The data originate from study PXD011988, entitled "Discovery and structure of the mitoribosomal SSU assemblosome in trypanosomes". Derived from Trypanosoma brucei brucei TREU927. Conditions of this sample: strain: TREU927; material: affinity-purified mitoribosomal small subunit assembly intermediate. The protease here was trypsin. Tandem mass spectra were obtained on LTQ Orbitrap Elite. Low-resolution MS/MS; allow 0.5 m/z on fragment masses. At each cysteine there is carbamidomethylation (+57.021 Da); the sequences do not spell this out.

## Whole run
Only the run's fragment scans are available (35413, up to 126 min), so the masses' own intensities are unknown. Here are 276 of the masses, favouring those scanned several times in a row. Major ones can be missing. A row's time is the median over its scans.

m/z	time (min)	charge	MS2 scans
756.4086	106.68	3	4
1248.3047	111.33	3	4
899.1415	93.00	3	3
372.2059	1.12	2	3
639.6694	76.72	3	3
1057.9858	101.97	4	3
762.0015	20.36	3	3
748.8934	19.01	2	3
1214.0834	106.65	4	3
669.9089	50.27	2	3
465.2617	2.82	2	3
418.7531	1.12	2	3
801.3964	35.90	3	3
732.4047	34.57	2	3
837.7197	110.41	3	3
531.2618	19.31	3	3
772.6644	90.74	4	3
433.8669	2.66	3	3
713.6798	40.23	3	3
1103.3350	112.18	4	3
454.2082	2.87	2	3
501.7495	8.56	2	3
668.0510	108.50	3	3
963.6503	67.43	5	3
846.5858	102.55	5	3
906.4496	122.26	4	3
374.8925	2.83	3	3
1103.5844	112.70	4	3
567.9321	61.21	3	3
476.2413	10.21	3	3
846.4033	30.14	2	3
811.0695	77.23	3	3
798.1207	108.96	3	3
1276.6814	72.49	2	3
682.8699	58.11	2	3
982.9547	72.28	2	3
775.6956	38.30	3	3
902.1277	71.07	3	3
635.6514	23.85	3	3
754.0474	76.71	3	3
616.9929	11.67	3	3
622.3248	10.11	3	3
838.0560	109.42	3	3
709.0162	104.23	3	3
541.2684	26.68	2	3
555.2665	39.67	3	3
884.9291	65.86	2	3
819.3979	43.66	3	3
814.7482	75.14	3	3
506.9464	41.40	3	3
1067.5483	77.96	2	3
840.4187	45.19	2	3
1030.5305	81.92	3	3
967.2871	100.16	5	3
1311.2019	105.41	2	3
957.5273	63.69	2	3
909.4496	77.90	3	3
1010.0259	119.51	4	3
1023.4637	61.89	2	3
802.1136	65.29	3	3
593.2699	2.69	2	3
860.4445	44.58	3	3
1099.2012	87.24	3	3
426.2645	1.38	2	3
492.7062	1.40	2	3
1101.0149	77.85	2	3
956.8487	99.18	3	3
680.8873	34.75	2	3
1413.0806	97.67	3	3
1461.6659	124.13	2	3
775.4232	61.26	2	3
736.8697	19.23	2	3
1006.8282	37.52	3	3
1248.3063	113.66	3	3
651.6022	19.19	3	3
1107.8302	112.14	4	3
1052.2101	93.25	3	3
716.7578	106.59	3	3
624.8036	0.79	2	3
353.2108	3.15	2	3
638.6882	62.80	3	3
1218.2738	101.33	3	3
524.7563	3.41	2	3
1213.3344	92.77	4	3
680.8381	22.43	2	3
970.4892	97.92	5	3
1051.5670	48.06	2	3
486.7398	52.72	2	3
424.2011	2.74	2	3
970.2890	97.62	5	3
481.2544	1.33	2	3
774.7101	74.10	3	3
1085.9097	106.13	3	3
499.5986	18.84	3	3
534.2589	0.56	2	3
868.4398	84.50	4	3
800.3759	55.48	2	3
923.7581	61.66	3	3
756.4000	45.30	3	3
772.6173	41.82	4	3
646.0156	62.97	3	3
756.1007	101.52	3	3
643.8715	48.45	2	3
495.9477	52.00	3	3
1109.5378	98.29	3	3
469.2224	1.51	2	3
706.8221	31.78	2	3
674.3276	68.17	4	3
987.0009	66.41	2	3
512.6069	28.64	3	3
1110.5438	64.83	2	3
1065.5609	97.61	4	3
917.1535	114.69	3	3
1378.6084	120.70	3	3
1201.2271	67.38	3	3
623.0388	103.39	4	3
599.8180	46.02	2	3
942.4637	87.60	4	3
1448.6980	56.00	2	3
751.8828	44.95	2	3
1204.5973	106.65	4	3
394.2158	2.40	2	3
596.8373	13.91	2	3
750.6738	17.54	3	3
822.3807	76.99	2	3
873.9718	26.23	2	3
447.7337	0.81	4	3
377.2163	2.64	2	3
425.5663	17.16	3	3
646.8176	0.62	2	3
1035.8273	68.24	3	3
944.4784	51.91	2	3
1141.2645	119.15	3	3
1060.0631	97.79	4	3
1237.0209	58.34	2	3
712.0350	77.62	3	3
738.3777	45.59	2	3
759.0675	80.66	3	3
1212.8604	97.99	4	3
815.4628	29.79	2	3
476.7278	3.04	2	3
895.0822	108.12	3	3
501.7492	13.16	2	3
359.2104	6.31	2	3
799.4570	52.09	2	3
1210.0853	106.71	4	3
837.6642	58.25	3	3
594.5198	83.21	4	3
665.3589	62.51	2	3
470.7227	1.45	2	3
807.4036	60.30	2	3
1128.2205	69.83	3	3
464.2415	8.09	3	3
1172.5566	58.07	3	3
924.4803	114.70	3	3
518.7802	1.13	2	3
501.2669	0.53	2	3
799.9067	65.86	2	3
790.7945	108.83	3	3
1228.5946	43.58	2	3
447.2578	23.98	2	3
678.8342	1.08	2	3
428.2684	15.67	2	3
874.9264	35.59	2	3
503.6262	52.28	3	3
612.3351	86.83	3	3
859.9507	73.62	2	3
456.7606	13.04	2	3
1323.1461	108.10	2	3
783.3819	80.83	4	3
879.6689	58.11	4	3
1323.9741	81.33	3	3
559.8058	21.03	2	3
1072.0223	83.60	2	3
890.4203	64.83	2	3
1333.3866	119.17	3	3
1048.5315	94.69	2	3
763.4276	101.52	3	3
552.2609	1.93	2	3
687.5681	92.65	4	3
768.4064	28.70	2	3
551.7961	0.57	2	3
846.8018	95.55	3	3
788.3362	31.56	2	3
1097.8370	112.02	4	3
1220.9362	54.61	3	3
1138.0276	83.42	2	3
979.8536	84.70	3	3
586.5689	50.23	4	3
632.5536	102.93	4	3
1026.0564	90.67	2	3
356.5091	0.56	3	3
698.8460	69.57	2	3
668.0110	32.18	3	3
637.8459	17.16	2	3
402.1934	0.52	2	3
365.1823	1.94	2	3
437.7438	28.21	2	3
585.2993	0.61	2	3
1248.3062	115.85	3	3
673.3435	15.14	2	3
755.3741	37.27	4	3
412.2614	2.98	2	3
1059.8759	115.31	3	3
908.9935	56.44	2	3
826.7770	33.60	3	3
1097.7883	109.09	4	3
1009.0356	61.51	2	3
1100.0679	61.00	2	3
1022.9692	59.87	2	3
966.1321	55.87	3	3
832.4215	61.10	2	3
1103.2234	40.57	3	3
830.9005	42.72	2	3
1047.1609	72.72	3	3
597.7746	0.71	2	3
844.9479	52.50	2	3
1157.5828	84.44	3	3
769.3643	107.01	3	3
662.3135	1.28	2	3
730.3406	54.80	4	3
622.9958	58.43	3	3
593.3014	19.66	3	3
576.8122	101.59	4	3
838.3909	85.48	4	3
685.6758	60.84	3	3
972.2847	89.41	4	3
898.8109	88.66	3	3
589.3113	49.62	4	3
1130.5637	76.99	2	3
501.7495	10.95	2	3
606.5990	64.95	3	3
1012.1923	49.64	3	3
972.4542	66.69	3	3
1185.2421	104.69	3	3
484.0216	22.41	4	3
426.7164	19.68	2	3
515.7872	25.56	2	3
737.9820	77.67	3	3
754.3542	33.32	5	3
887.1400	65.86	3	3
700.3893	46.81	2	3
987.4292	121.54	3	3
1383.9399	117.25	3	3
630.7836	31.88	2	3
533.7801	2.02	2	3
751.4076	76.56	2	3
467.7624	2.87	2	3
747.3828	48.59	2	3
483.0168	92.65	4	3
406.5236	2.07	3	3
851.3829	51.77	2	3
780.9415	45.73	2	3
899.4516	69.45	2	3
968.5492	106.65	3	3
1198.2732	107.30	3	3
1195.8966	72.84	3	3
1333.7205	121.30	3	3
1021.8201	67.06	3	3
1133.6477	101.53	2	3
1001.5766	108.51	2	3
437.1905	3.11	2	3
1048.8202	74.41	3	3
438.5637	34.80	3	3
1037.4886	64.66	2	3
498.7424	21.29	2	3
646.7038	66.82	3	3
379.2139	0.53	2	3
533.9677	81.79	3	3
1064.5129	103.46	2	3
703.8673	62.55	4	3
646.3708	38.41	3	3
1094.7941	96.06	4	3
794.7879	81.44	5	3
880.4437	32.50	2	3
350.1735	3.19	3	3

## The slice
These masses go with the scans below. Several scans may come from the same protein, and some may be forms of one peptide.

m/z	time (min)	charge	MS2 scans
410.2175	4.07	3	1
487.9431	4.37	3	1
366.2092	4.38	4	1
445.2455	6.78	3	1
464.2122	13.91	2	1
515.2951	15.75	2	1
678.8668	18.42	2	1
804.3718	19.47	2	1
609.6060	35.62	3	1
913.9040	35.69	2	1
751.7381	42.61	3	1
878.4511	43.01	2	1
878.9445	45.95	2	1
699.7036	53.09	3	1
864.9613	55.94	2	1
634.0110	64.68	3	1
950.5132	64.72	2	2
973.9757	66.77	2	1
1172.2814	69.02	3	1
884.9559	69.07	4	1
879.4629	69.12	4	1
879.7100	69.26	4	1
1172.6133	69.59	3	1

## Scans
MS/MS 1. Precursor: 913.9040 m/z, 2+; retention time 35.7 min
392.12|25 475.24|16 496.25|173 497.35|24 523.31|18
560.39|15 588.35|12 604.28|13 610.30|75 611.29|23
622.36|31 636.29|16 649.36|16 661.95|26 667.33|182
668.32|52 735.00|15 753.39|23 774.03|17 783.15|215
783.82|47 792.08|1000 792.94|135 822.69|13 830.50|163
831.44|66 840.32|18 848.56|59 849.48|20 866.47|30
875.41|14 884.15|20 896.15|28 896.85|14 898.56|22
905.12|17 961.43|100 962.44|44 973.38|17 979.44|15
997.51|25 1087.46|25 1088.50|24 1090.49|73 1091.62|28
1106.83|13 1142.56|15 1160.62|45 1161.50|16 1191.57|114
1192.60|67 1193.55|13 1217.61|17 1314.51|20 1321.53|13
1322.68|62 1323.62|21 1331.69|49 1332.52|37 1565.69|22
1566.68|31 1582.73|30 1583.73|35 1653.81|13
Proposed sequence: MLPYMTEMYGNPHSR
How sure: near certain, 99%
Peak assignments:
m/z 792.08: y13^2
m/z 783.15: y13-H2O^2 or b13^2
m/z 667.33: y6
m/z 496.25: y4
m/z 830.50: y7
m/z 1191.57: y10
m/z 961.43: y8
m/z 610.30: y5
m/z 1090.49: y9
m/z 1192.60: y10 iso1
m/z 831.44: y7 iso1
m/z 1322.68: y11
m/z 668.32: y6 iso1
m/z 1331.69: b11
m/z 1160.62: b9
m/z 962.44: y8 iso1
m/z 1332.52: b11 iso1
m/z 1583.73: y13 iso1
m/z 1582.73: y13
m/z 866.47: b7
m/z 1091.62: y9 iso1
m/z 661.95: y11^2
m/z 997.51: b8
m/z 497.35: y4 iso1
m/z 611.29: y5 iso1
m/z 1323.62: y11 iso1
m/z 1314.51: b11-NH3
m/z 636.29: b5
m/z 1161.50: b9 iso1
m/z 1142.56: b9-H2O
m/z 979.44: b8-H2O

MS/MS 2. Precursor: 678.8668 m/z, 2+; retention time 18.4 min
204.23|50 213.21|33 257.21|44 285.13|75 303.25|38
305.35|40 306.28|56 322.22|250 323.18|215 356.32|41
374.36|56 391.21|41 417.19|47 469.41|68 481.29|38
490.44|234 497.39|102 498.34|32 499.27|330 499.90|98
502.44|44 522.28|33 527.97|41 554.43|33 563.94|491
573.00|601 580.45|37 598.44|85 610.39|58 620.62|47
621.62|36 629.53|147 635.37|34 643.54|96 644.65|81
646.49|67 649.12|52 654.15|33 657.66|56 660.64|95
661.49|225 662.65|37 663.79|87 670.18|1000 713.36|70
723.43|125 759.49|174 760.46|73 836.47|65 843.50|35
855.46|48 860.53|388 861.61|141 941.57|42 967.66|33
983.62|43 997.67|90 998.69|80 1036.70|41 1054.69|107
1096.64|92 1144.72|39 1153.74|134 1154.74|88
Proposed sequence: VLFHTDAAQAVGK
How sure: near certain, 99%
Peak assignments:
m/z 670.18: precursor-H2O^2
m/z 573.00: y11^2
m/z 563.94: y11-H2O^2
m/z 860.53: y9
m/z 499.27: y10^2
m/z 490.44: y10-H2O^2
m/z 759.49: y8
m/z 629.53: y12^2
m/z 861.61: y9 iso1
m/z 1153.74: b11
m/z 1054.69: b10
m/z 497.39: b4
m/z 997.67: y10
m/z 1154.74: b11 iso1
m/z 598.44: b5
m/z 760.46: y8 iso1
m/z 713.36: b6
m/z 469.41: a4
m/z 374.36: y4
m/z 204.23: y2
m/z 855.46: b8
m/z 502.44: y5
m/z 983.62: b9
m/z 356.32: y4-H2O
m/z 1036.70: b10-H2O
m/z 1144.72: y11
m/z 303.25: y3
m/z 580.45: b5-H2O
m/z 843.50: y9-NH3
m/z 213.21: b2
m/z 498.34: b4 iso1

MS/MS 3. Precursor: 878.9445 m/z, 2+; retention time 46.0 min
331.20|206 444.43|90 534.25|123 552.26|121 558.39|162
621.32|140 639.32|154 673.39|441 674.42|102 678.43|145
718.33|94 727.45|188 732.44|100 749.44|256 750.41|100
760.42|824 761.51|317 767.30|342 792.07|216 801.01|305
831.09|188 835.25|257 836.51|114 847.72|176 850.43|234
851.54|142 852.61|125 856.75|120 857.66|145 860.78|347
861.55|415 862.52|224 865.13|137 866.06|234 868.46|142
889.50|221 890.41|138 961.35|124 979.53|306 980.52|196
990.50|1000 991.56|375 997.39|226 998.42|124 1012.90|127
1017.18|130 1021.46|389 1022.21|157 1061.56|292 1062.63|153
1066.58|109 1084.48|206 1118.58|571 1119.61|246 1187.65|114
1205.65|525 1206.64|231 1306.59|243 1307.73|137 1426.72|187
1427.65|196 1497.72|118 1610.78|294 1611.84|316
Proposed sequence: GVFFTSGATESN(deam)NIAIK
How sure: very likely, 85%
Runners-up: GVFFTSGATESNN(deam)IAIK [long shot, 15%]
Peak assignments under the best match:
m/z 990.50: y9
m/z 760.42: y7
m/z 1118.58: y11
m/z 1205.65: y12
m/z 673.39: y6
m/z 991.56: y9 iso1
m/z 767.30: b8
m/z 761.51: y7 iso1
m/z 1611.84: b16 iso1
m/z 979.53: b10-H2O
m/z 801.01: y15^2
m/z 1610.78: b16
m/z 1061.56: y10
m/z 749.44: b8-H2O
m/z 1119.61: y11 iso1
m/z 1306.59: y13
m/z 850.43: b9-H2O or y16^2
m/z 1206.64: y12 iso1
m/z 997.39: b10
m/z 889.50: y8
m/z 792.07: y15-H2O^2
m/z 331.20: y3
m/z 1084.48: b11
m/z 980.52: b10-H2O iso1
m/z 1427.65: b14 iso1
m/z 727.45: y14^2
m/z 1426.72: b14
m/z 558.39: y5
m/z 639.32: b6
m/z 1062.63: y10 iso1
m/z 868.46: b9
m/z 621.32: b6-H2O
m/z 890.41: y8 iso1
m/z 1307.73: y13 iso1
m/z 998.42: b10 iso1
m/z 534.25: b5-H2O
m/z 552.26: b5
m/z 1497.72: b15
m/z 1066.58: b11-H2O
m/z 674.42: y6 iso1
m/z 750.41: b8-H2O iso1
m/z 444.43: y4

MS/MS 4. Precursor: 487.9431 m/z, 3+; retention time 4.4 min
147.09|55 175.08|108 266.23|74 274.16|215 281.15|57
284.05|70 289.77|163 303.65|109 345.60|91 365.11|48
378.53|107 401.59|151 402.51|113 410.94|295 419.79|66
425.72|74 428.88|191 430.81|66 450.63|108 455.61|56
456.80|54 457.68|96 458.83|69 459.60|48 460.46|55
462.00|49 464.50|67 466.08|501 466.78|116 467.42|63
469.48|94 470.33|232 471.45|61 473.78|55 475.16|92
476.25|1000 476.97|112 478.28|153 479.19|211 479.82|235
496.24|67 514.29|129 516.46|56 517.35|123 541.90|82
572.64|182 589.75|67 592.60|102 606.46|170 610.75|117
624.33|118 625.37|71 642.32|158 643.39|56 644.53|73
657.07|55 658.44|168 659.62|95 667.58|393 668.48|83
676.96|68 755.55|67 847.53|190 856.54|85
Proposed sequence: KNHLITLQTEHK
How sure: near certain, 99%
Peak assignments:
m/z 476.25: b4-NH3 or y8-H2O^2
m/z 466.08: b8-H2O^2
m/z 667.58: y11^2
m/z 410.94: b7^2
m/z 428.88: y7^2
m/z 606.46: b5
m/z 658.44: b11^2 or y11-H2O^2
m/z 642.32: y5
m/z 514.29: y4
m/z 624.33: y5-H2O
m/z 610.75: y10^2
m/z 303.65: b5^2
m/z 378.53: y6^2
m/z 475.16: b8^2 or b4-H2O
m/z 856.54: y7
m/z 541.90: y9^2
m/z 266.23: y2-H2O
m/z 284.05: y2
m/z 496.24: y4-H2O
m/z 589.75: b10^2
m/z 755.55: y6
m/z 643.39: y5 iso1
m/z 147.09: y1

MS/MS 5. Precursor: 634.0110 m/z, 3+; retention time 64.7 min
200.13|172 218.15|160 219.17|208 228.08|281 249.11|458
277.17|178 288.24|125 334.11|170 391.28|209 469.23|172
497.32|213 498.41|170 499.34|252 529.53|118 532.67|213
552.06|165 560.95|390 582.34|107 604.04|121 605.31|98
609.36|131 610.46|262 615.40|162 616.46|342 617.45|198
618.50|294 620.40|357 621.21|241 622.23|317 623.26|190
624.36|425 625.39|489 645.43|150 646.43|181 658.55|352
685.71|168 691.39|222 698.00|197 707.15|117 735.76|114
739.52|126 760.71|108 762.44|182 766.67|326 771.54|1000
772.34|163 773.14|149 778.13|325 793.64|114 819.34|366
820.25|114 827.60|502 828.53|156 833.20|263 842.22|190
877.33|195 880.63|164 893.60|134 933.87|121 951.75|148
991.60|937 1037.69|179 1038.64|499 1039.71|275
Proposed sequence: SGTIATPLAVGLGAACELAK
How sure: very likely, 90%
Peak assignments:
m/z 771.54: y16^2
m/z 560.95: b13-H2O^2
m/z 819.34: y8
m/z 620.40: y5
m/z 228.08: b3-H2O
m/z 833.20: b18-H2O^2
m/z 691.39: y6
m/z 842.22: b18^2
m/z 762.44: y7
m/z 200.13: y2-H2O
m/z 685.71: y14^2
m/z 218.15: y2
m/z 820.25: y8 iso1
m/z 605.31: b14^2

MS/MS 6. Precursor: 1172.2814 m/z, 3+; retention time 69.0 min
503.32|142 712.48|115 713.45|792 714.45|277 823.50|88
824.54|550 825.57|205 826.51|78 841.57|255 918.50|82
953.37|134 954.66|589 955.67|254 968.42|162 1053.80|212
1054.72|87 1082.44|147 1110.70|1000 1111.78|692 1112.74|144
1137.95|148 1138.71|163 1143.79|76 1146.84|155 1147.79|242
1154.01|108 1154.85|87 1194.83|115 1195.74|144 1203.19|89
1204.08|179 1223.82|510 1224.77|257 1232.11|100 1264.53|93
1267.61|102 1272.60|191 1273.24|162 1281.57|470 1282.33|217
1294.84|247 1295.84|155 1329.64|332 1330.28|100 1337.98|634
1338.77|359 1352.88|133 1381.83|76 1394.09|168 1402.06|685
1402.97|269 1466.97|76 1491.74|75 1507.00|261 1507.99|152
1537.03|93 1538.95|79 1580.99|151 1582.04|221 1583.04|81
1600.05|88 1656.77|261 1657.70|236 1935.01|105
Proposed sequence: LEEAIRPTTALVSCMYVNNEIGVIQPIGEIGK
How sure: near certain, 99%
Peak assignments:
m/z 1110.70: y11
m/z 713.45: y7
m/z 1111.78: y11 iso1
m/z 1402.06: b25^2 or y26^2
m/z 1337.98: b24^2
m/z 954.66: y9
m/z 824.54: y8-NH3
m/z 1223.82: y12
m/z 1281.57: b23^2
m/z 714.45: y7 iso1
m/z 1507.00: b27^2
m/z 1656.77: b30^2
m/z 1224.77: y12 iso1
m/z 841.57: y8
m/z 955.67: y9 iso1
m/z 1294.84: b12
m/z 1053.80: y10
m/z 825.57: y8-NH3 iso1
m/z 968.42: b17^2
m/z 1146.84: b20^2
m/z 1295.84: b12 iso1
m/z 1580.99: y15
m/z 1082.44: b19^2
m/z 1195.74: b11
m/z 503.32: y5
m/z 1352.88: y13
m/z 712.48: b6
m/z 1935.01: b17
m/z 1537.03: y28^2
m/z 1203.19: b21^2
m/z 823.50: y8-H2O
m/z 1600.05: b29^2
m/z 918.50: b16^2
m/z 1381.83: b13
m/z 1466.97: y14

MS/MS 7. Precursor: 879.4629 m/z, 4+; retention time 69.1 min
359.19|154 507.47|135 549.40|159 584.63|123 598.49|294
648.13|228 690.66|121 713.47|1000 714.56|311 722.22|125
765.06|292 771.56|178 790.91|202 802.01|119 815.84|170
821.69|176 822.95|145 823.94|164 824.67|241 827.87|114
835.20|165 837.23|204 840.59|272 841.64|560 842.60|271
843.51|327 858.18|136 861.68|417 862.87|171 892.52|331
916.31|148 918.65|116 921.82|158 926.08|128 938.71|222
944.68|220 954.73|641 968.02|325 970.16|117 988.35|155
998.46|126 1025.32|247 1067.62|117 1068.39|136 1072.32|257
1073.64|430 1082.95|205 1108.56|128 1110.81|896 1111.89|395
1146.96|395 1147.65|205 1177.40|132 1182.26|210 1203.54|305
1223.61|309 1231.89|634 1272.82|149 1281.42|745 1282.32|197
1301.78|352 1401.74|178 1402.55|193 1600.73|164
The same neutral mass as scan 6, at another charge and at about the same time. Shared peaks include scan 6's b17^2, b20^2, b21^2, b23^2, y7, y8, y9 and y11.
Proposed sequence: LEEAIRPTTALVSCMYVNNEIGVIQPIGEIGK
How sure: near certain, 99%
Peak assignments:
m/z 713.47: y7
m/z 1110.81: y11
m/z 1281.42: b23^2
m/z 954.73: y9
m/z 1231.89: b22^2
m/z 841.64: y8
m/z 1111.89: y11 iso1
m/z 1146.96: b20^2
m/z 968.02: b17^2
m/z 714.56: y7 iso1
m/z 1203.54: b21^2
m/z 598.49: y6-H2O or b11^2
m/z 840.59: y16^2
m/z 842.60: y8 iso1
m/z 1025.32: b18^2 or y28^3
m/z 824.67: y8-NH3
m/z 648.13: b12^2
m/z 837.23: b15^2
m/z 1402.55: y26^2
m/z 771.56: b14^2
m/z 1067.62: y19^2
m/z 918.65: b16^2

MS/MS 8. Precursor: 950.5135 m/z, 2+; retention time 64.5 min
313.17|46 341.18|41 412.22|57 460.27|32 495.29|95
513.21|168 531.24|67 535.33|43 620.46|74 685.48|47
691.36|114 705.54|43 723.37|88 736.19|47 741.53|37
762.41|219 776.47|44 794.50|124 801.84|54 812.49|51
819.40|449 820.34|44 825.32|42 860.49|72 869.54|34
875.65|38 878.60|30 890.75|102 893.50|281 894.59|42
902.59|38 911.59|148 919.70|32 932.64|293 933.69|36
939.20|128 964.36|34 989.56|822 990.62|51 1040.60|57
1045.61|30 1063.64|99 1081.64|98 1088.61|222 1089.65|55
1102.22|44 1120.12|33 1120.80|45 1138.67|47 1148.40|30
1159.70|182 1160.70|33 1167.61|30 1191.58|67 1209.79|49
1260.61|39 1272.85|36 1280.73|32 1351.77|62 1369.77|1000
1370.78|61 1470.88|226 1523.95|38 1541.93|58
Same neutral mass as scan 5, at another charge and at about the same time. Shared peaks include scan 5's y5, y6, y7, y8 and y14^2.
Proposed sequence: SGTIATPLAVGLGAACELAK
How sure: near certain, 99%
Peak assignments:
m/z 1369.77: y14
m/z 989.56: y10
m/z 819.40: y8
m/z 932.64: y9
m/z 893.50: b10-H2O
m/z 1470.88: y15
m/z 1088.61: y11
m/z 762.41: y7
m/z 1159.70: y12
m/z 513.21: b6-H2O
m/z 911.59: b10
m/z 794.50: b9-H2O
m/z 691.36: y6
m/z 1063.64: b12-H2O
m/z 1081.64: b12
m/z 495.29: y10^2
m/z 723.37: b8-H2O
m/z 620.46: y5
m/z 531.24: b6
m/z 1351.77: y14-H2O
m/z 1370.78: y14 iso1
m/z 1541.93: y16
m/z 412.22: b5-H2O
m/z 1089.65: y11 iso1
m/z 990.62: y10 iso1
m/z 812.49: b9
m/z 1209.79: b14
m/z 1138.67: b13
m/z 685.48: y14^2
m/z 313.17: y3-H2O
m/z 1120.80: b13-H2O
m/z 820.34: y8 iso1
m/z 894.59: b10-H2O iso1
m/z 341.18: b4-H2O
m/z 1523.95: y16-H2O
m/z 741.53: b8
m/z 1272.85: y13
m/z 933.69: y9 iso1
m/z 1160.70: y12 iso1
m/z 460.27: y4
m/z 1280.73: b15
m/z 878.60: y18^2

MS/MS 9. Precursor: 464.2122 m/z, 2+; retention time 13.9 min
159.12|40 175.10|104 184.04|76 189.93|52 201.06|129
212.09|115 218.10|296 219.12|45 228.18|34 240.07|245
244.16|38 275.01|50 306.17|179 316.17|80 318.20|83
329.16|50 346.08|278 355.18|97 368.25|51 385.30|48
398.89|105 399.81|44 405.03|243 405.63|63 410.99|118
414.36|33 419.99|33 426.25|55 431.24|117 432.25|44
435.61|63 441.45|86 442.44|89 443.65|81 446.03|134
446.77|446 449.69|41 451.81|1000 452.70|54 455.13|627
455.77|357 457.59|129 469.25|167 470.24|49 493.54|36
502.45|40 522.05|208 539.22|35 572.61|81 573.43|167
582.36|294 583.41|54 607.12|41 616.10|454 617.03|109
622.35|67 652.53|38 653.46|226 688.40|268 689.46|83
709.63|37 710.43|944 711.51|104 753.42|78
Proposed sequence: GCGALYMR
How sure: near certain, 99%
Peak assignments:
m/z 710.43: y6
m/z 455.13: precursor-H2O^2
m/z 218.10: b2
m/z 582.36: y4
m/z 346.08: b4
m/z 653.46: y5
m/z 306.17: y2
m/z 469.25: y3
m/z 431.24: a5
m/z 711.51: y6 iso1
m/z 175.10: y1
m/z 753.42: b7
m/z 622.35: b6
m/z 583.41: y4 iso1
m/z 470.24: y3 iso1

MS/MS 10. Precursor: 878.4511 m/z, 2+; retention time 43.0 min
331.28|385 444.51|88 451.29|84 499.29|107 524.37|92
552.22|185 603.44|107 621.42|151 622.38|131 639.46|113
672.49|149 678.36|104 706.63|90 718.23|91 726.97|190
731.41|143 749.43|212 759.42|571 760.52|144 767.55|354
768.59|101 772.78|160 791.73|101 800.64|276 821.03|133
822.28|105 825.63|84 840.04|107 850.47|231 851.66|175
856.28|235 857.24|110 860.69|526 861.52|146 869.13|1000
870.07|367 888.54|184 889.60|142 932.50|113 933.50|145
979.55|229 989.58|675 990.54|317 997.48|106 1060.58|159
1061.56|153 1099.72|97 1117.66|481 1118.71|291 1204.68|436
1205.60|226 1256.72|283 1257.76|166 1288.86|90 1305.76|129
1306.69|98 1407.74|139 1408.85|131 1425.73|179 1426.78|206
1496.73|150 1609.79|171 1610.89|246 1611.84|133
Against scan 3, this peptide measures about 0.99 Da lighter. Shared peaks include scan 3's b5, b6, b8, b10, y3, y4, y14^2 and y15^2.
Proposed sequence: GVFFTSGATESNNIAIK
How sure: near certain, 99%
Peak assignments:
m/z 869.13: precursor-H2O^2
m/z 989.58: y9
m/z 759.42: y7
m/z 1117.66: y11
m/z 1204.68: y12
m/z 331.28: y3
m/z 767.55: b8
m/z 990.54: y9 iso1
m/z 1118.71: y11 iso1
m/z 800.64: y15^2
m/z 850.47: b9-H2O
m/z 979.55: b10-H2O
m/z 1205.60: y12 iso1
m/z 749.43: b8-H2O
m/z 726.97: y14^2
m/z 552.22: b5
m/z 888.54: y8
m/z 1425.73: b14
m/z 1609.79: b16
m/z 1060.58: y10
m/z 621.42: b6-H2O
m/z 1496.73: b15
m/z 672.49: y6
m/z 760.52: y7 iso1
m/z 1407.74: b14-H2O
m/z 1408.85: b14-H2O iso1
m/z 1305.76: y13
m/z 639.46: b6
m/z 997.48: b10
m/z 678.36: b7-H2O
m/z 768.59: b8 iso1
m/z 1306.69: y13 iso1
m/z 524.37: a5
m/z 444.51: y4
m/z 451.29: b4

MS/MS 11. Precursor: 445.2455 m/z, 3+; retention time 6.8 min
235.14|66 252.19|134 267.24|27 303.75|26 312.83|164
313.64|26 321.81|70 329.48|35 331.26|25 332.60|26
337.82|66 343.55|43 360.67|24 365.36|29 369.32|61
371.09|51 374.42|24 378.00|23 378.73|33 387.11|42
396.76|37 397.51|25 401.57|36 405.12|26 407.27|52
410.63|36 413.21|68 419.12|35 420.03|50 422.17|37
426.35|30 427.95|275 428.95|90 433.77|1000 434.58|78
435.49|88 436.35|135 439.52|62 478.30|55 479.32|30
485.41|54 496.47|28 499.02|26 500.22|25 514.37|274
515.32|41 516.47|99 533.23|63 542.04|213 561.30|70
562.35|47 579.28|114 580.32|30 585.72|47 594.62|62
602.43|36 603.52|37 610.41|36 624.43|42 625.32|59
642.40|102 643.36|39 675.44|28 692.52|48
Relative to scan 4, the neutral mass is about 128.09 Da lighter. Shared peaks include scan 4's y4, y5 and y9^2. Shifted by that mass: that scan's b5 to 478.30 (b4 here).
Proposed sequence: NHLITLQTEHK
How sure: near certain, 99%
Peak assignments:
m/z 514.37: y4
m/z 542.04: y9^2
m/z 312.83: y5-H2O^2
m/z 252.19: b2
m/z 579.28: b5
m/z 642.40: y5
m/z 413.21: y3
m/z 478.30: b4
m/z 692.52: b6
m/z 515.32: y4 iso1
m/z 643.36: y5 iso1
m/z 580.32: b5 iso1

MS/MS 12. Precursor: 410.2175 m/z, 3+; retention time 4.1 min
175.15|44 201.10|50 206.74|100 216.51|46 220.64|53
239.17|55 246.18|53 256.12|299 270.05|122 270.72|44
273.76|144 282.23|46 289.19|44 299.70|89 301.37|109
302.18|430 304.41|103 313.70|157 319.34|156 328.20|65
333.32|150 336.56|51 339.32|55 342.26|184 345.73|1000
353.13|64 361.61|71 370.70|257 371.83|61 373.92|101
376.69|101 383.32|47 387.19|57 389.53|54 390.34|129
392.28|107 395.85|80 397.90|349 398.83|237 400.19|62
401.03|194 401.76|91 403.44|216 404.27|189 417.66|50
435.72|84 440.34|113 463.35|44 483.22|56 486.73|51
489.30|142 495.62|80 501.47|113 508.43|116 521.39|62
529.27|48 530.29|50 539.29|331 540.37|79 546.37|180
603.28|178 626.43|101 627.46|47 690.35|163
Proposed sequence: VRSPVSGGGQER
How sure: near certain, 99%
Peak assignments:
m/z 345.73: y7^2
m/z 302.18: y6^2
m/z 539.29: b5
m/z 256.12: b2
m/z 370.70: b8^2
m/z 342.26: b7^2
m/z 546.37: y5
m/z 603.28: y6
m/z 690.35: y7
m/z 313.70: b6^2
m/z 333.32: b7-H2O^2
m/z 273.76: y5^2
m/z 489.30: y4
m/z 390.34: b9-H2O^2
m/z 440.34: b4
m/z 626.43: b6
m/z 540.37: b5 iso1
m/z 521.39: b5-H2O
m/z 239.17: b2-NH3
m/z 529.27: y5-NH3
m/z 627.46: b6 iso1
m/z 463.35: b10^2
m/z 175.15: y1

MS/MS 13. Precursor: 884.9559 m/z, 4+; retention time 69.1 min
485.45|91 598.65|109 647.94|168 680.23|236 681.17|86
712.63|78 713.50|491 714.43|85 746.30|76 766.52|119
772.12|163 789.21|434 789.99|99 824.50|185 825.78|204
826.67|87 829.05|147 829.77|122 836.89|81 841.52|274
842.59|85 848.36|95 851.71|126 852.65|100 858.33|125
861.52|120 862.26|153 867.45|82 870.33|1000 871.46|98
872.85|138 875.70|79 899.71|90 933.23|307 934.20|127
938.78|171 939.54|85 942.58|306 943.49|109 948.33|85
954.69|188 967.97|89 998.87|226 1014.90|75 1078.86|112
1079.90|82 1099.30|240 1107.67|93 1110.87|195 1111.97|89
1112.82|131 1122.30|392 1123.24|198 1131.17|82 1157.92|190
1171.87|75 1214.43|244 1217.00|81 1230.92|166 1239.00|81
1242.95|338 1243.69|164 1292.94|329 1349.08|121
Proposed sequence: LEEAIRPTTALVSCMYVNNEIGVIQPIGEIGK with a sodium ion in place of a proton (+21.982 Da); the site is not settled
How sure: toss-up, 40%
Runners-up: other [toss-up, 60%]
Peak assignments:
m/z 713.50: y7
m/z 1122.30: y20^2
m/z 1242.95: b22^2
m/z 933.23: y17^2
m/z 841.52: y8
m/z 1214.43: b21^2
m/z 998.87: y18^2
m/z 1110.87: y11
m/z 1157.92: b20^2
m/z 954.69: y9
m/z 824.50: y8-NH3
m/z 647.94: b12^2
m/z 851.71: y16^2
m/z 1349.08: b24^2
m/z 1078.86: y19^2
m/z 598.65: b11^2
m/z 485.45: y5-H2O
m/z 1111.97: y11 iso1
m/z 967.97: b17^2
m/z 714.43: y7 iso1
m/z 842.59: y8 iso1
m/z 712.63: b6
m/z 1171.87: y21^2

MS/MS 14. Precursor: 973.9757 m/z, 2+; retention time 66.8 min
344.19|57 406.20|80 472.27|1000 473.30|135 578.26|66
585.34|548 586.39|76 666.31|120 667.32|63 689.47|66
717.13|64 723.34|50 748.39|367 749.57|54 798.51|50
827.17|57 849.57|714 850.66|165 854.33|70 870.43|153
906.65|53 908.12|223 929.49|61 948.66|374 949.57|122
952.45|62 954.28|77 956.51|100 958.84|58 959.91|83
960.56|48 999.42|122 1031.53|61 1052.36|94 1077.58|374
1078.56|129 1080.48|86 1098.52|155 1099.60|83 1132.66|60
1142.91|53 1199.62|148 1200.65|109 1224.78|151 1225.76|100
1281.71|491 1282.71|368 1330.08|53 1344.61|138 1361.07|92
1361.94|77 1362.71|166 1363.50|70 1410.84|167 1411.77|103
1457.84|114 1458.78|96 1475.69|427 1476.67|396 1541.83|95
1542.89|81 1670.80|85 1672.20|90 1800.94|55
Proposed sequence: YLEMEGFEVTYLPVEK
How sure: near certain, 99%
Peak assignments:
m/z 472.27: y4
m/z 849.57: y7
m/z 585.34: y5
m/z 1281.71: y11
m/z 1475.69: b12
m/z 1476.67: b12 iso1
m/z 948.66: y8
m/z 1077.58: y9
m/z 1282.71: y11 iso1
m/z 748.39: y6
m/z 1410.84: y12
m/z 1362.71: b11
m/z 850.66: y7 iso1
m/z 1098.52: b9
m/z 870.43: b7
m/z 1224.78: y10
m/z 1199.62: b10
m/z 1344.61: b11-H2O
m/z 473.30: y4 iso1
m/z 1078.56: y9 iso1
m/z 949.57: y8 iso1
m/z 999.42: b8
m/z 666.31: b5
m/z 1457.84: b12-H2O
m/z 1200.65: b10 iso1
m/z 1411.77: y12 iso1
m/z 1225.76: y10 iso1
m/z 1458.78: b12-H2O iso1
m/z 1541.83: y13
m/z 1080.48: b9-H2O
m/z 1670.80: y14
m/z 1099.60: b9 iso1
m/z 1542.89: y13 iso1
m/z 406.20: b3
m/z 586.39: y5 iso1
m/z 667.32: b5 iso1
m/z 827.17: y14-H2O^2
m/z 1800.94: b15
m/z 749.57: y6 iso1
m/z 723.34: b6

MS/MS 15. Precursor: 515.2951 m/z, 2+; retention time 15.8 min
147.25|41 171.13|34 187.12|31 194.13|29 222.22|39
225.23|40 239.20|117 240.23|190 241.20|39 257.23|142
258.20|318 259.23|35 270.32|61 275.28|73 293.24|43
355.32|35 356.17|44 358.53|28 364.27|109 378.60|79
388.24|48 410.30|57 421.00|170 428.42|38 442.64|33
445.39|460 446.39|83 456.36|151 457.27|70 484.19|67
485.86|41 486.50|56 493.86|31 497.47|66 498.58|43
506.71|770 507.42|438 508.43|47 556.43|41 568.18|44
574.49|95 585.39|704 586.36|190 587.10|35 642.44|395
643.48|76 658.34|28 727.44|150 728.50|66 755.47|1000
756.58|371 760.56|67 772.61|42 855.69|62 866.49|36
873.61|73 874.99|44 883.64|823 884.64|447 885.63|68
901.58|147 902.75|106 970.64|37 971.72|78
Proposed sequence: RLWEGLQK
How sure: near certain, 99%
Peak assignments:
m/z 755.47: b6
m/z 883.64: b7
m/z 506.71: precursor-H2O^2
m/z 585.39: b4
m/z 445.39: y4
m/z 884.64: b7 iso1
m/z 642.44: b5
m/z 756.58: b6 iso1
m/z 258.20: y2-NH3
m/z 586.36: b4 iso1
m/z 456.36: b3
m/z 727.44: a6
m/z 257.23: y2-H2O
m/z 574.49: y5
m/z 446.39: y4 iso1
m/z 643.48: b5 iso1
m/z 873.61: y7
m/z 275.28: y2
m/z 760.56: y6
m/z 270.32: b2
m/z 388.24: y3
m/z 556.43: y5-H2O
m/z 147.25: y1
m/z 866.49: b7-NH3

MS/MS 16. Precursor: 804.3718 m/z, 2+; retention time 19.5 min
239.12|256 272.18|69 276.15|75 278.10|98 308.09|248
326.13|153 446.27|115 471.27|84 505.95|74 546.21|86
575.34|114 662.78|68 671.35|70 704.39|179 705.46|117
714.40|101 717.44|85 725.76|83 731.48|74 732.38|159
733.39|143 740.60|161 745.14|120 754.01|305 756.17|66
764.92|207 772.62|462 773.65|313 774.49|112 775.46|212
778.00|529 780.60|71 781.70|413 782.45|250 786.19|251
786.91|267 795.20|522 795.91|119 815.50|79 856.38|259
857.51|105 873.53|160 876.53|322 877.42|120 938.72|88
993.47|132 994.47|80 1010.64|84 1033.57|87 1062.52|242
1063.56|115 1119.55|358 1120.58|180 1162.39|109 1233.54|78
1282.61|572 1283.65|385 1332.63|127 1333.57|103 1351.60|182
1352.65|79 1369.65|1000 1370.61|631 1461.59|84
Proposed sequence: THSYGWTAEEAVEK
How sure: near certain, 99%
Peak assignments:
m/z 1369.65: y12
m/z 1370.61: y12 iso1
m/z 1282.61: y11
m/z 795.20: precursor-H2O^2
m/z 1283.65: y11 iso1
m/z 1119.55: y10
m/z 876.53: y8
m/z 754.01: y13^2
m/z 239.12: b2
m/z 308.09: b3-H2O
m/z 1062.52: y9
m/z 775.46: y7
m/z 1351.60: y12-H2O
m/z 1120.58: y10 iso1
m/z 704.39: y6
m/z 732.38: b6
m/z 326.13: b3
m/z 1332.63: b12
m/z 877.42: y8 iso1
m/z 1063.56: y9 iso1
m/z 446.27: y4
m/z 575.34: y5
m/z 1162.39: b10
m/z 1333.57: b12 iso1
m/z 714.40: b6-H2O
m/z 1033.57: b9
m/z 546.21: b5
m/z 471.27: b4-H2O
m/z 1461.59: b13
m/z 815.50: b7-H2O
m/z 1233.54: b11
m/z 276.15: y2
m/z 731.48: b13^2

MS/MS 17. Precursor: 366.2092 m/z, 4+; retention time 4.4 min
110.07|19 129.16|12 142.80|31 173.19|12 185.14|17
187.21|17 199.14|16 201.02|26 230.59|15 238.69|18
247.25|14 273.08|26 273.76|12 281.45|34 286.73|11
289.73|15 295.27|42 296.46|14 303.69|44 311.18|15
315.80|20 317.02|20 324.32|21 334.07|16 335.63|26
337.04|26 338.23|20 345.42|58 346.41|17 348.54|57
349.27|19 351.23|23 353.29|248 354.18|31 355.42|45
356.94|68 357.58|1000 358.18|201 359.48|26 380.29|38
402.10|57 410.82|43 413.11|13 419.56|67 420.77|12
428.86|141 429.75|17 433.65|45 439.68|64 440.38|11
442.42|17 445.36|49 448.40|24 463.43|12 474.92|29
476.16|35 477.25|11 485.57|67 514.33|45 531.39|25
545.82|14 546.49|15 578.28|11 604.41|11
Same neutral mass as scan 4, in a different charge state and at about the same time. Recurring here: that scan's b7^2, y4 and y7^2.
Proposed sequence: KNHLITLQTEHK
How sure: near certain, 99%
Peak assignments:
m/z 428.86: y7^2
m/z 514.33: y4
m/z 410.82: b7^2
m/z 380.29: b3
m/z 474.92: b8^2

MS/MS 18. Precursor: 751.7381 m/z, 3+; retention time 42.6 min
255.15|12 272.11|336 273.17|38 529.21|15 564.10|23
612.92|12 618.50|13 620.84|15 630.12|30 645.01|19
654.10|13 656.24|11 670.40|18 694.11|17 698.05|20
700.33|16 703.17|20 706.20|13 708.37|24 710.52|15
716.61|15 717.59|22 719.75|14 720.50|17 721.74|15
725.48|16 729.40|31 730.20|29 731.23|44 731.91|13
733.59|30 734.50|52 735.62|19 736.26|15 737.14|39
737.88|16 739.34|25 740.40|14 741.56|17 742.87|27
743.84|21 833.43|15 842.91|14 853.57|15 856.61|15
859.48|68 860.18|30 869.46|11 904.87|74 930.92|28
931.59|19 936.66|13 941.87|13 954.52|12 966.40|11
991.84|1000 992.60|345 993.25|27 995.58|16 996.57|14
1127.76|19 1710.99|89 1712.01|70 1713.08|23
Proposed sequence: RDPRPLYLDLQSTTPLDPR
How sure: toss-up, 50%
Runners-up: other [toss-up, 50%]
Peak assignments:
m/z 991.84: y17^2 or b17^2
m/z 272.11: y2 or b2
m/z 1710.99: y15-H2O
m/z 1712.01: y15-H2O iso1
m/z 717.59: b6-H2O

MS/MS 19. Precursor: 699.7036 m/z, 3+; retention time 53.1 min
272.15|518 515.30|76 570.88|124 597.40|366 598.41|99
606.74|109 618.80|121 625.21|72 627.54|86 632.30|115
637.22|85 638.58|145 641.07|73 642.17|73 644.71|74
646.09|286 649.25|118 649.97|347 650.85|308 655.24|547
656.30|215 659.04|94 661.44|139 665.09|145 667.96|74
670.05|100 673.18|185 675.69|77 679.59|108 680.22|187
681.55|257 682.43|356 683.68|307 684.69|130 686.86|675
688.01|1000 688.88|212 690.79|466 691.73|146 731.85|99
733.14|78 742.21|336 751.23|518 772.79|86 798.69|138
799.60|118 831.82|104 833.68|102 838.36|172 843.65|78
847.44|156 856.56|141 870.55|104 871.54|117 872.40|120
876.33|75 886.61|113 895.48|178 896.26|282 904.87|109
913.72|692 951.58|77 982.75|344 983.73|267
Proposed sequence: DPRPLYLDLQSTTPLDPR
How sure: very likely, 90%
Peak assignments:
m/z 913.72: b16^2
m/z 272.15: y2
m/z 751.23: b13^2
m/z 597.40: y5
m/z 649.97: b11^2
m/z 742.21: b6 or b13-H2O^2
m/z 838.36: b7-NH3
m/z 886.61: y8
m/z 606.74: b10^2
m/z 598.41: y5 iso1

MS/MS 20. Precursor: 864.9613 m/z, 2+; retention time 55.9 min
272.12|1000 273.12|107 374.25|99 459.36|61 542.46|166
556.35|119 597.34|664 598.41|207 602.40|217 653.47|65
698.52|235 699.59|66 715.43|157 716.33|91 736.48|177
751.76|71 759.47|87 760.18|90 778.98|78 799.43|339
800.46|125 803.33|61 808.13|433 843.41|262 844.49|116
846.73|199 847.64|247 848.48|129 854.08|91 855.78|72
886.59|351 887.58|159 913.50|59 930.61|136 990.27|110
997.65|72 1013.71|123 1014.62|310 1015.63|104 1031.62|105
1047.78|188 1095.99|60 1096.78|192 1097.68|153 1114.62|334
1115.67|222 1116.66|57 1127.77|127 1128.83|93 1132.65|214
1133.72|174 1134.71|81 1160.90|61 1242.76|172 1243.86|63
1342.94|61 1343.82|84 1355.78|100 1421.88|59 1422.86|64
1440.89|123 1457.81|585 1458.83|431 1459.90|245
Relative to scan 19, this peptide measures about 368.18 Da lighter. Recurring here: that scan's y2, y5 and y8.
Proposed sequence: PLYLDLQSTTPLDPR
How sure: near certain, 99%
Peak assignments:
m/z 272.12: y2
m/z 597.34: y5
m/z 1457.81: b13
m/z 1458.83: b13 iso1
m/z 886.59: y8
m/z 799.43: y7
m/z 1114.62: b10-H2O
m/z 1014.62: y9
m/z 843.41: b7
m/z 698.52: y6
m/z 1115.67: b10-H2O iso1
m/z 602.40: b5
m/z 1132.65: b10
m/z 598.41: y5 iso1
m/z 1133.72: b10 iso1
m/z 1242.76: y11
m/z 887.58: y8 iso1
m/z 715.43: b6
m/z 930.61: b8
m/z 1127.77: y10
m/z 800.46: y7 iso1
m/z 1440.89: b13-NH3
m/z 1013.71: b9-H2O
m/z 844.49: b7 iso1
m/z 1031.62: b9
m/z 1015.63: y9 iso1
m/z 1355.78: y12
m/z 374.25: b3
m/z 1128.83: y10 iso1
m/z 716.33: b6 iso1
m/z 760.18: y13^2
m/z 997.65: y9-NH3
m/z 699.59: y6 iso1
m/z 1243.86: y11 iso1
m/z 459.36: a4
m/z 1342.94: b12
m/z 913.50: b8-NH3

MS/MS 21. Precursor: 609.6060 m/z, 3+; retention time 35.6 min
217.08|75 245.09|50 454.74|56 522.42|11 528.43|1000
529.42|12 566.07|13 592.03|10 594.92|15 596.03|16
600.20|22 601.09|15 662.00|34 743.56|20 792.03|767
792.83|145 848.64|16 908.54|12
Proposed sequence: MLPYMTEMYGNPHSR
How sure: very likely, 90%
Peak assignments:
m/z 528.43: y13^3
m/z 792.03: y13^2
m/z 217.08: a2
m/z 662.00: y11^2
m/z 600.20: b10-H2O^2

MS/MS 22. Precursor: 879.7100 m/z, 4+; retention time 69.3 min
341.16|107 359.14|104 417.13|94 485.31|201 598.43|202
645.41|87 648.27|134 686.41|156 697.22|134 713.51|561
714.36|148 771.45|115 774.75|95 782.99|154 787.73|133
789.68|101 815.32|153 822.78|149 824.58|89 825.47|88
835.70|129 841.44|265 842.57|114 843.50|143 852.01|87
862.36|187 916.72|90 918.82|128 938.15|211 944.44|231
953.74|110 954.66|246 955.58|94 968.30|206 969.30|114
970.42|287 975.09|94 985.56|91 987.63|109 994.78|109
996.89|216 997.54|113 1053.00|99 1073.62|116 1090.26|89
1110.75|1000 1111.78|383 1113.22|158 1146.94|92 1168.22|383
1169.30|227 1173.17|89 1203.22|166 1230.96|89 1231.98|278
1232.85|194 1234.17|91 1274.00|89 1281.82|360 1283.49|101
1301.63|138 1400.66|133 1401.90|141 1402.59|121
Proposed sequence: LEEAIRPTTALVSCMYVNN(deam)EIGVIQPIGEIGK
How sure: long shot, 20%
Runners-up: LEEAIRPTTALVSCMYVN(deam)NEIGVIQPIGEIGK [long shot, 15%]; other [likely, 65%]
Peak assignments under the best match:
m/z 1110.75: y11
m/z 713.51: y7
m/z 1281.82: b23^2
m/z 841.44: y8 or y16^2
m/z 954.66: y9
m/z 968.30: b17^2
m/z 598.43: b11^2 or y6-H2O
m/z 485.31: y5-H2O
m/z 714.36: y7 iso1
m/z 648.27: b12^2
m/z 918.82: b16^2
m/z 1402.59: b25^2 or y26^2
m/z 771.45: b14^2
m/z 955.58: y9 iso1
m/z 824.58: y8-NH3

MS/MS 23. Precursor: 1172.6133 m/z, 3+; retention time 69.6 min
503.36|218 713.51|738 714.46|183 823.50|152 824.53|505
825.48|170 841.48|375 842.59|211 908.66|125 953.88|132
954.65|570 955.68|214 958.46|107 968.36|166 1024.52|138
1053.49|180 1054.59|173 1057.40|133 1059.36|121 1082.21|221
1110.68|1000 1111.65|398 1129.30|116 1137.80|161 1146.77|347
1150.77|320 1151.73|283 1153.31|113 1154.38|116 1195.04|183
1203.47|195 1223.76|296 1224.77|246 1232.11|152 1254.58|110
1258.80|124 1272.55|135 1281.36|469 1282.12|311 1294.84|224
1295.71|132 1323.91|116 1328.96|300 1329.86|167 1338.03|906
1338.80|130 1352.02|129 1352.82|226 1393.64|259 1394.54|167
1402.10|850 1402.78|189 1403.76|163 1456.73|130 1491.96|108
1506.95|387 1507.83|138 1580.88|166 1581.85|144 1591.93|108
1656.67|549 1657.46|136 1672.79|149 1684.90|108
Proposed sequence: LEEAIRPTTALVSCMYVNN(deam)EIGVIQPIGEIGK
How sure: toss-up, 50%
Runners-up: LEEAIRPTTALVSCMYVN(deam)NEIGVIQPIGEIGK [long shot, 35%]; other [long shot, 15%]
Peak assignments under the best match:
m/z 1110.68: y11
m/z 1338.03: b24^2
m/z 1402.10: b25^2
m/z 713.51: y7
m/z 954.65: y9
m/z 1656.67: b30^2
m/z 824.53: y8-NH3
m/z 841.48: y8
m/z 1223.76: y12
m/z 1224.77: y12 iso1
m/z 1352.82: y13
m/z 1294.84: b12 or y24-H2O^2
m/z 503.36: y5
m/z 955.68: y9 iso1
m/z 842.59: y8 iso1
m/z 714.46: y7 iso1
m/z 825.48: y8-NH3 iso1
m/z 968.36: b17^2
m/z 823.50: y8-H2O
m/z 1232.11: b22^2
m/z 1672.79: b15
m/z 1581.85: y15

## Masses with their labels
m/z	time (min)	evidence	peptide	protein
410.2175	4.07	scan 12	VRSPVSGGGQER	cysteine desulfurase (Q386Y7)
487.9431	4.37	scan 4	KNHLITLQTEHK	cysteine desulfurase (Q386Y7)
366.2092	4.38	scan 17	KNHLITLQTEHK	cysteine desulfurase (Q386Y7)
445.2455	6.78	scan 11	NHLITLQTEHK	cysteine desulfurase (Q386Y7)
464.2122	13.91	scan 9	GCGALYMR	cysteine desulfurase (Q386Y7)
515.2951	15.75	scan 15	RLWEGLQK	cysteine desulfurase (Q386Y7)
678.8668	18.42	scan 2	VLFHTDAAQAVGK	cysteine desulfurase (Q386Y7)
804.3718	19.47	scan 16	THSYGWTAEEAVEK	cysteine desulfurase (Q386Y7)
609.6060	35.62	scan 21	MLPYMTEMYGNPHSR	cysteine desulfurase (Q386Y7)
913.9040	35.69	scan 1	MLPYMTEMYGNPHSR	cysteine desulfurase (Q386Y7)
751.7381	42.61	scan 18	RDPRPLYLDLQSTTPLDPR (uncertain)	cysteine desulfurase (Q386Y7), if the peptide is right
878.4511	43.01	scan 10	GVFFTSGATESNNIAIK	cysteine desulfurase (Q386Y7)
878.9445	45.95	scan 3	GVFFTSGATESN(deam)NIAIK (site uncertain)	cysteine desulfurase (Q386Y7)
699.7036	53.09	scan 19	DPRPLYLDLQSTTPLDPR	cysteine desulfurase (Q386Y7)
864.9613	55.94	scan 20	PLYLDLQSTTPLDPR	cysteine desulfurase (Q386Y7)
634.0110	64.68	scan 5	SGTIATPLAVGLGAACELAK	cysteine desulfurase (Q386Y7)
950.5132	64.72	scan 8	SGTIATPLAVGLGAACELAK	cysteine desulfurase (Q386Y7)
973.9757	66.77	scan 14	YLEMEGFEVTYLPVEK	cysteine desulfurase (Q386Y7)
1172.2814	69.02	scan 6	LEEAIRPTTALVSCMYVNNEIGVIQPIGEIGK	cysteine desulfurase (Q386Y7)
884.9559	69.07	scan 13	LEEAIRPTTALVSCMYVNNEIGVIQPIGEIGK with a sodium ion in place of a proton (+21.982 Da) (unlocalised) (only a guess)	cysteine desulfurase (Q386Y7), if the peptide is right
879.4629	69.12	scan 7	LEEAIRPTTALVSCMYVNNEIGVIQPIGEIGK	cysteine desulfurase (Q386Y7)
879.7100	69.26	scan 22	LEEAIRPTTALVSCMYVNN(deam)EIGVIQPIGEIGK (only a guess)	cysteine desulfurase (Q386Y7), if the peptide is right
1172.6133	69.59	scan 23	LEEAIRPTTALVSCMYVNN(deam)EIGVIQPIGEIGK (uncertain)	cysteine desulfurase (Q386Y7)

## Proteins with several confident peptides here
- Scans 1, 2, 3, 4, 5, 6, 7, 8, 9, 10, 11, 12, 14, 15, 16, 17, 19, 20, 21 and 23: 14 peptides of cysteine desulfurase (Tb11.55.0013, Q386Y7). These scans cover residues 37-54, 59-87, 102-118, 128-139, 147-162, 171-202, 209-221, 246-253, 260-271, 275-294 and 310-317 of its 437 residues. Scans 13, 18 and 22 may belong here too.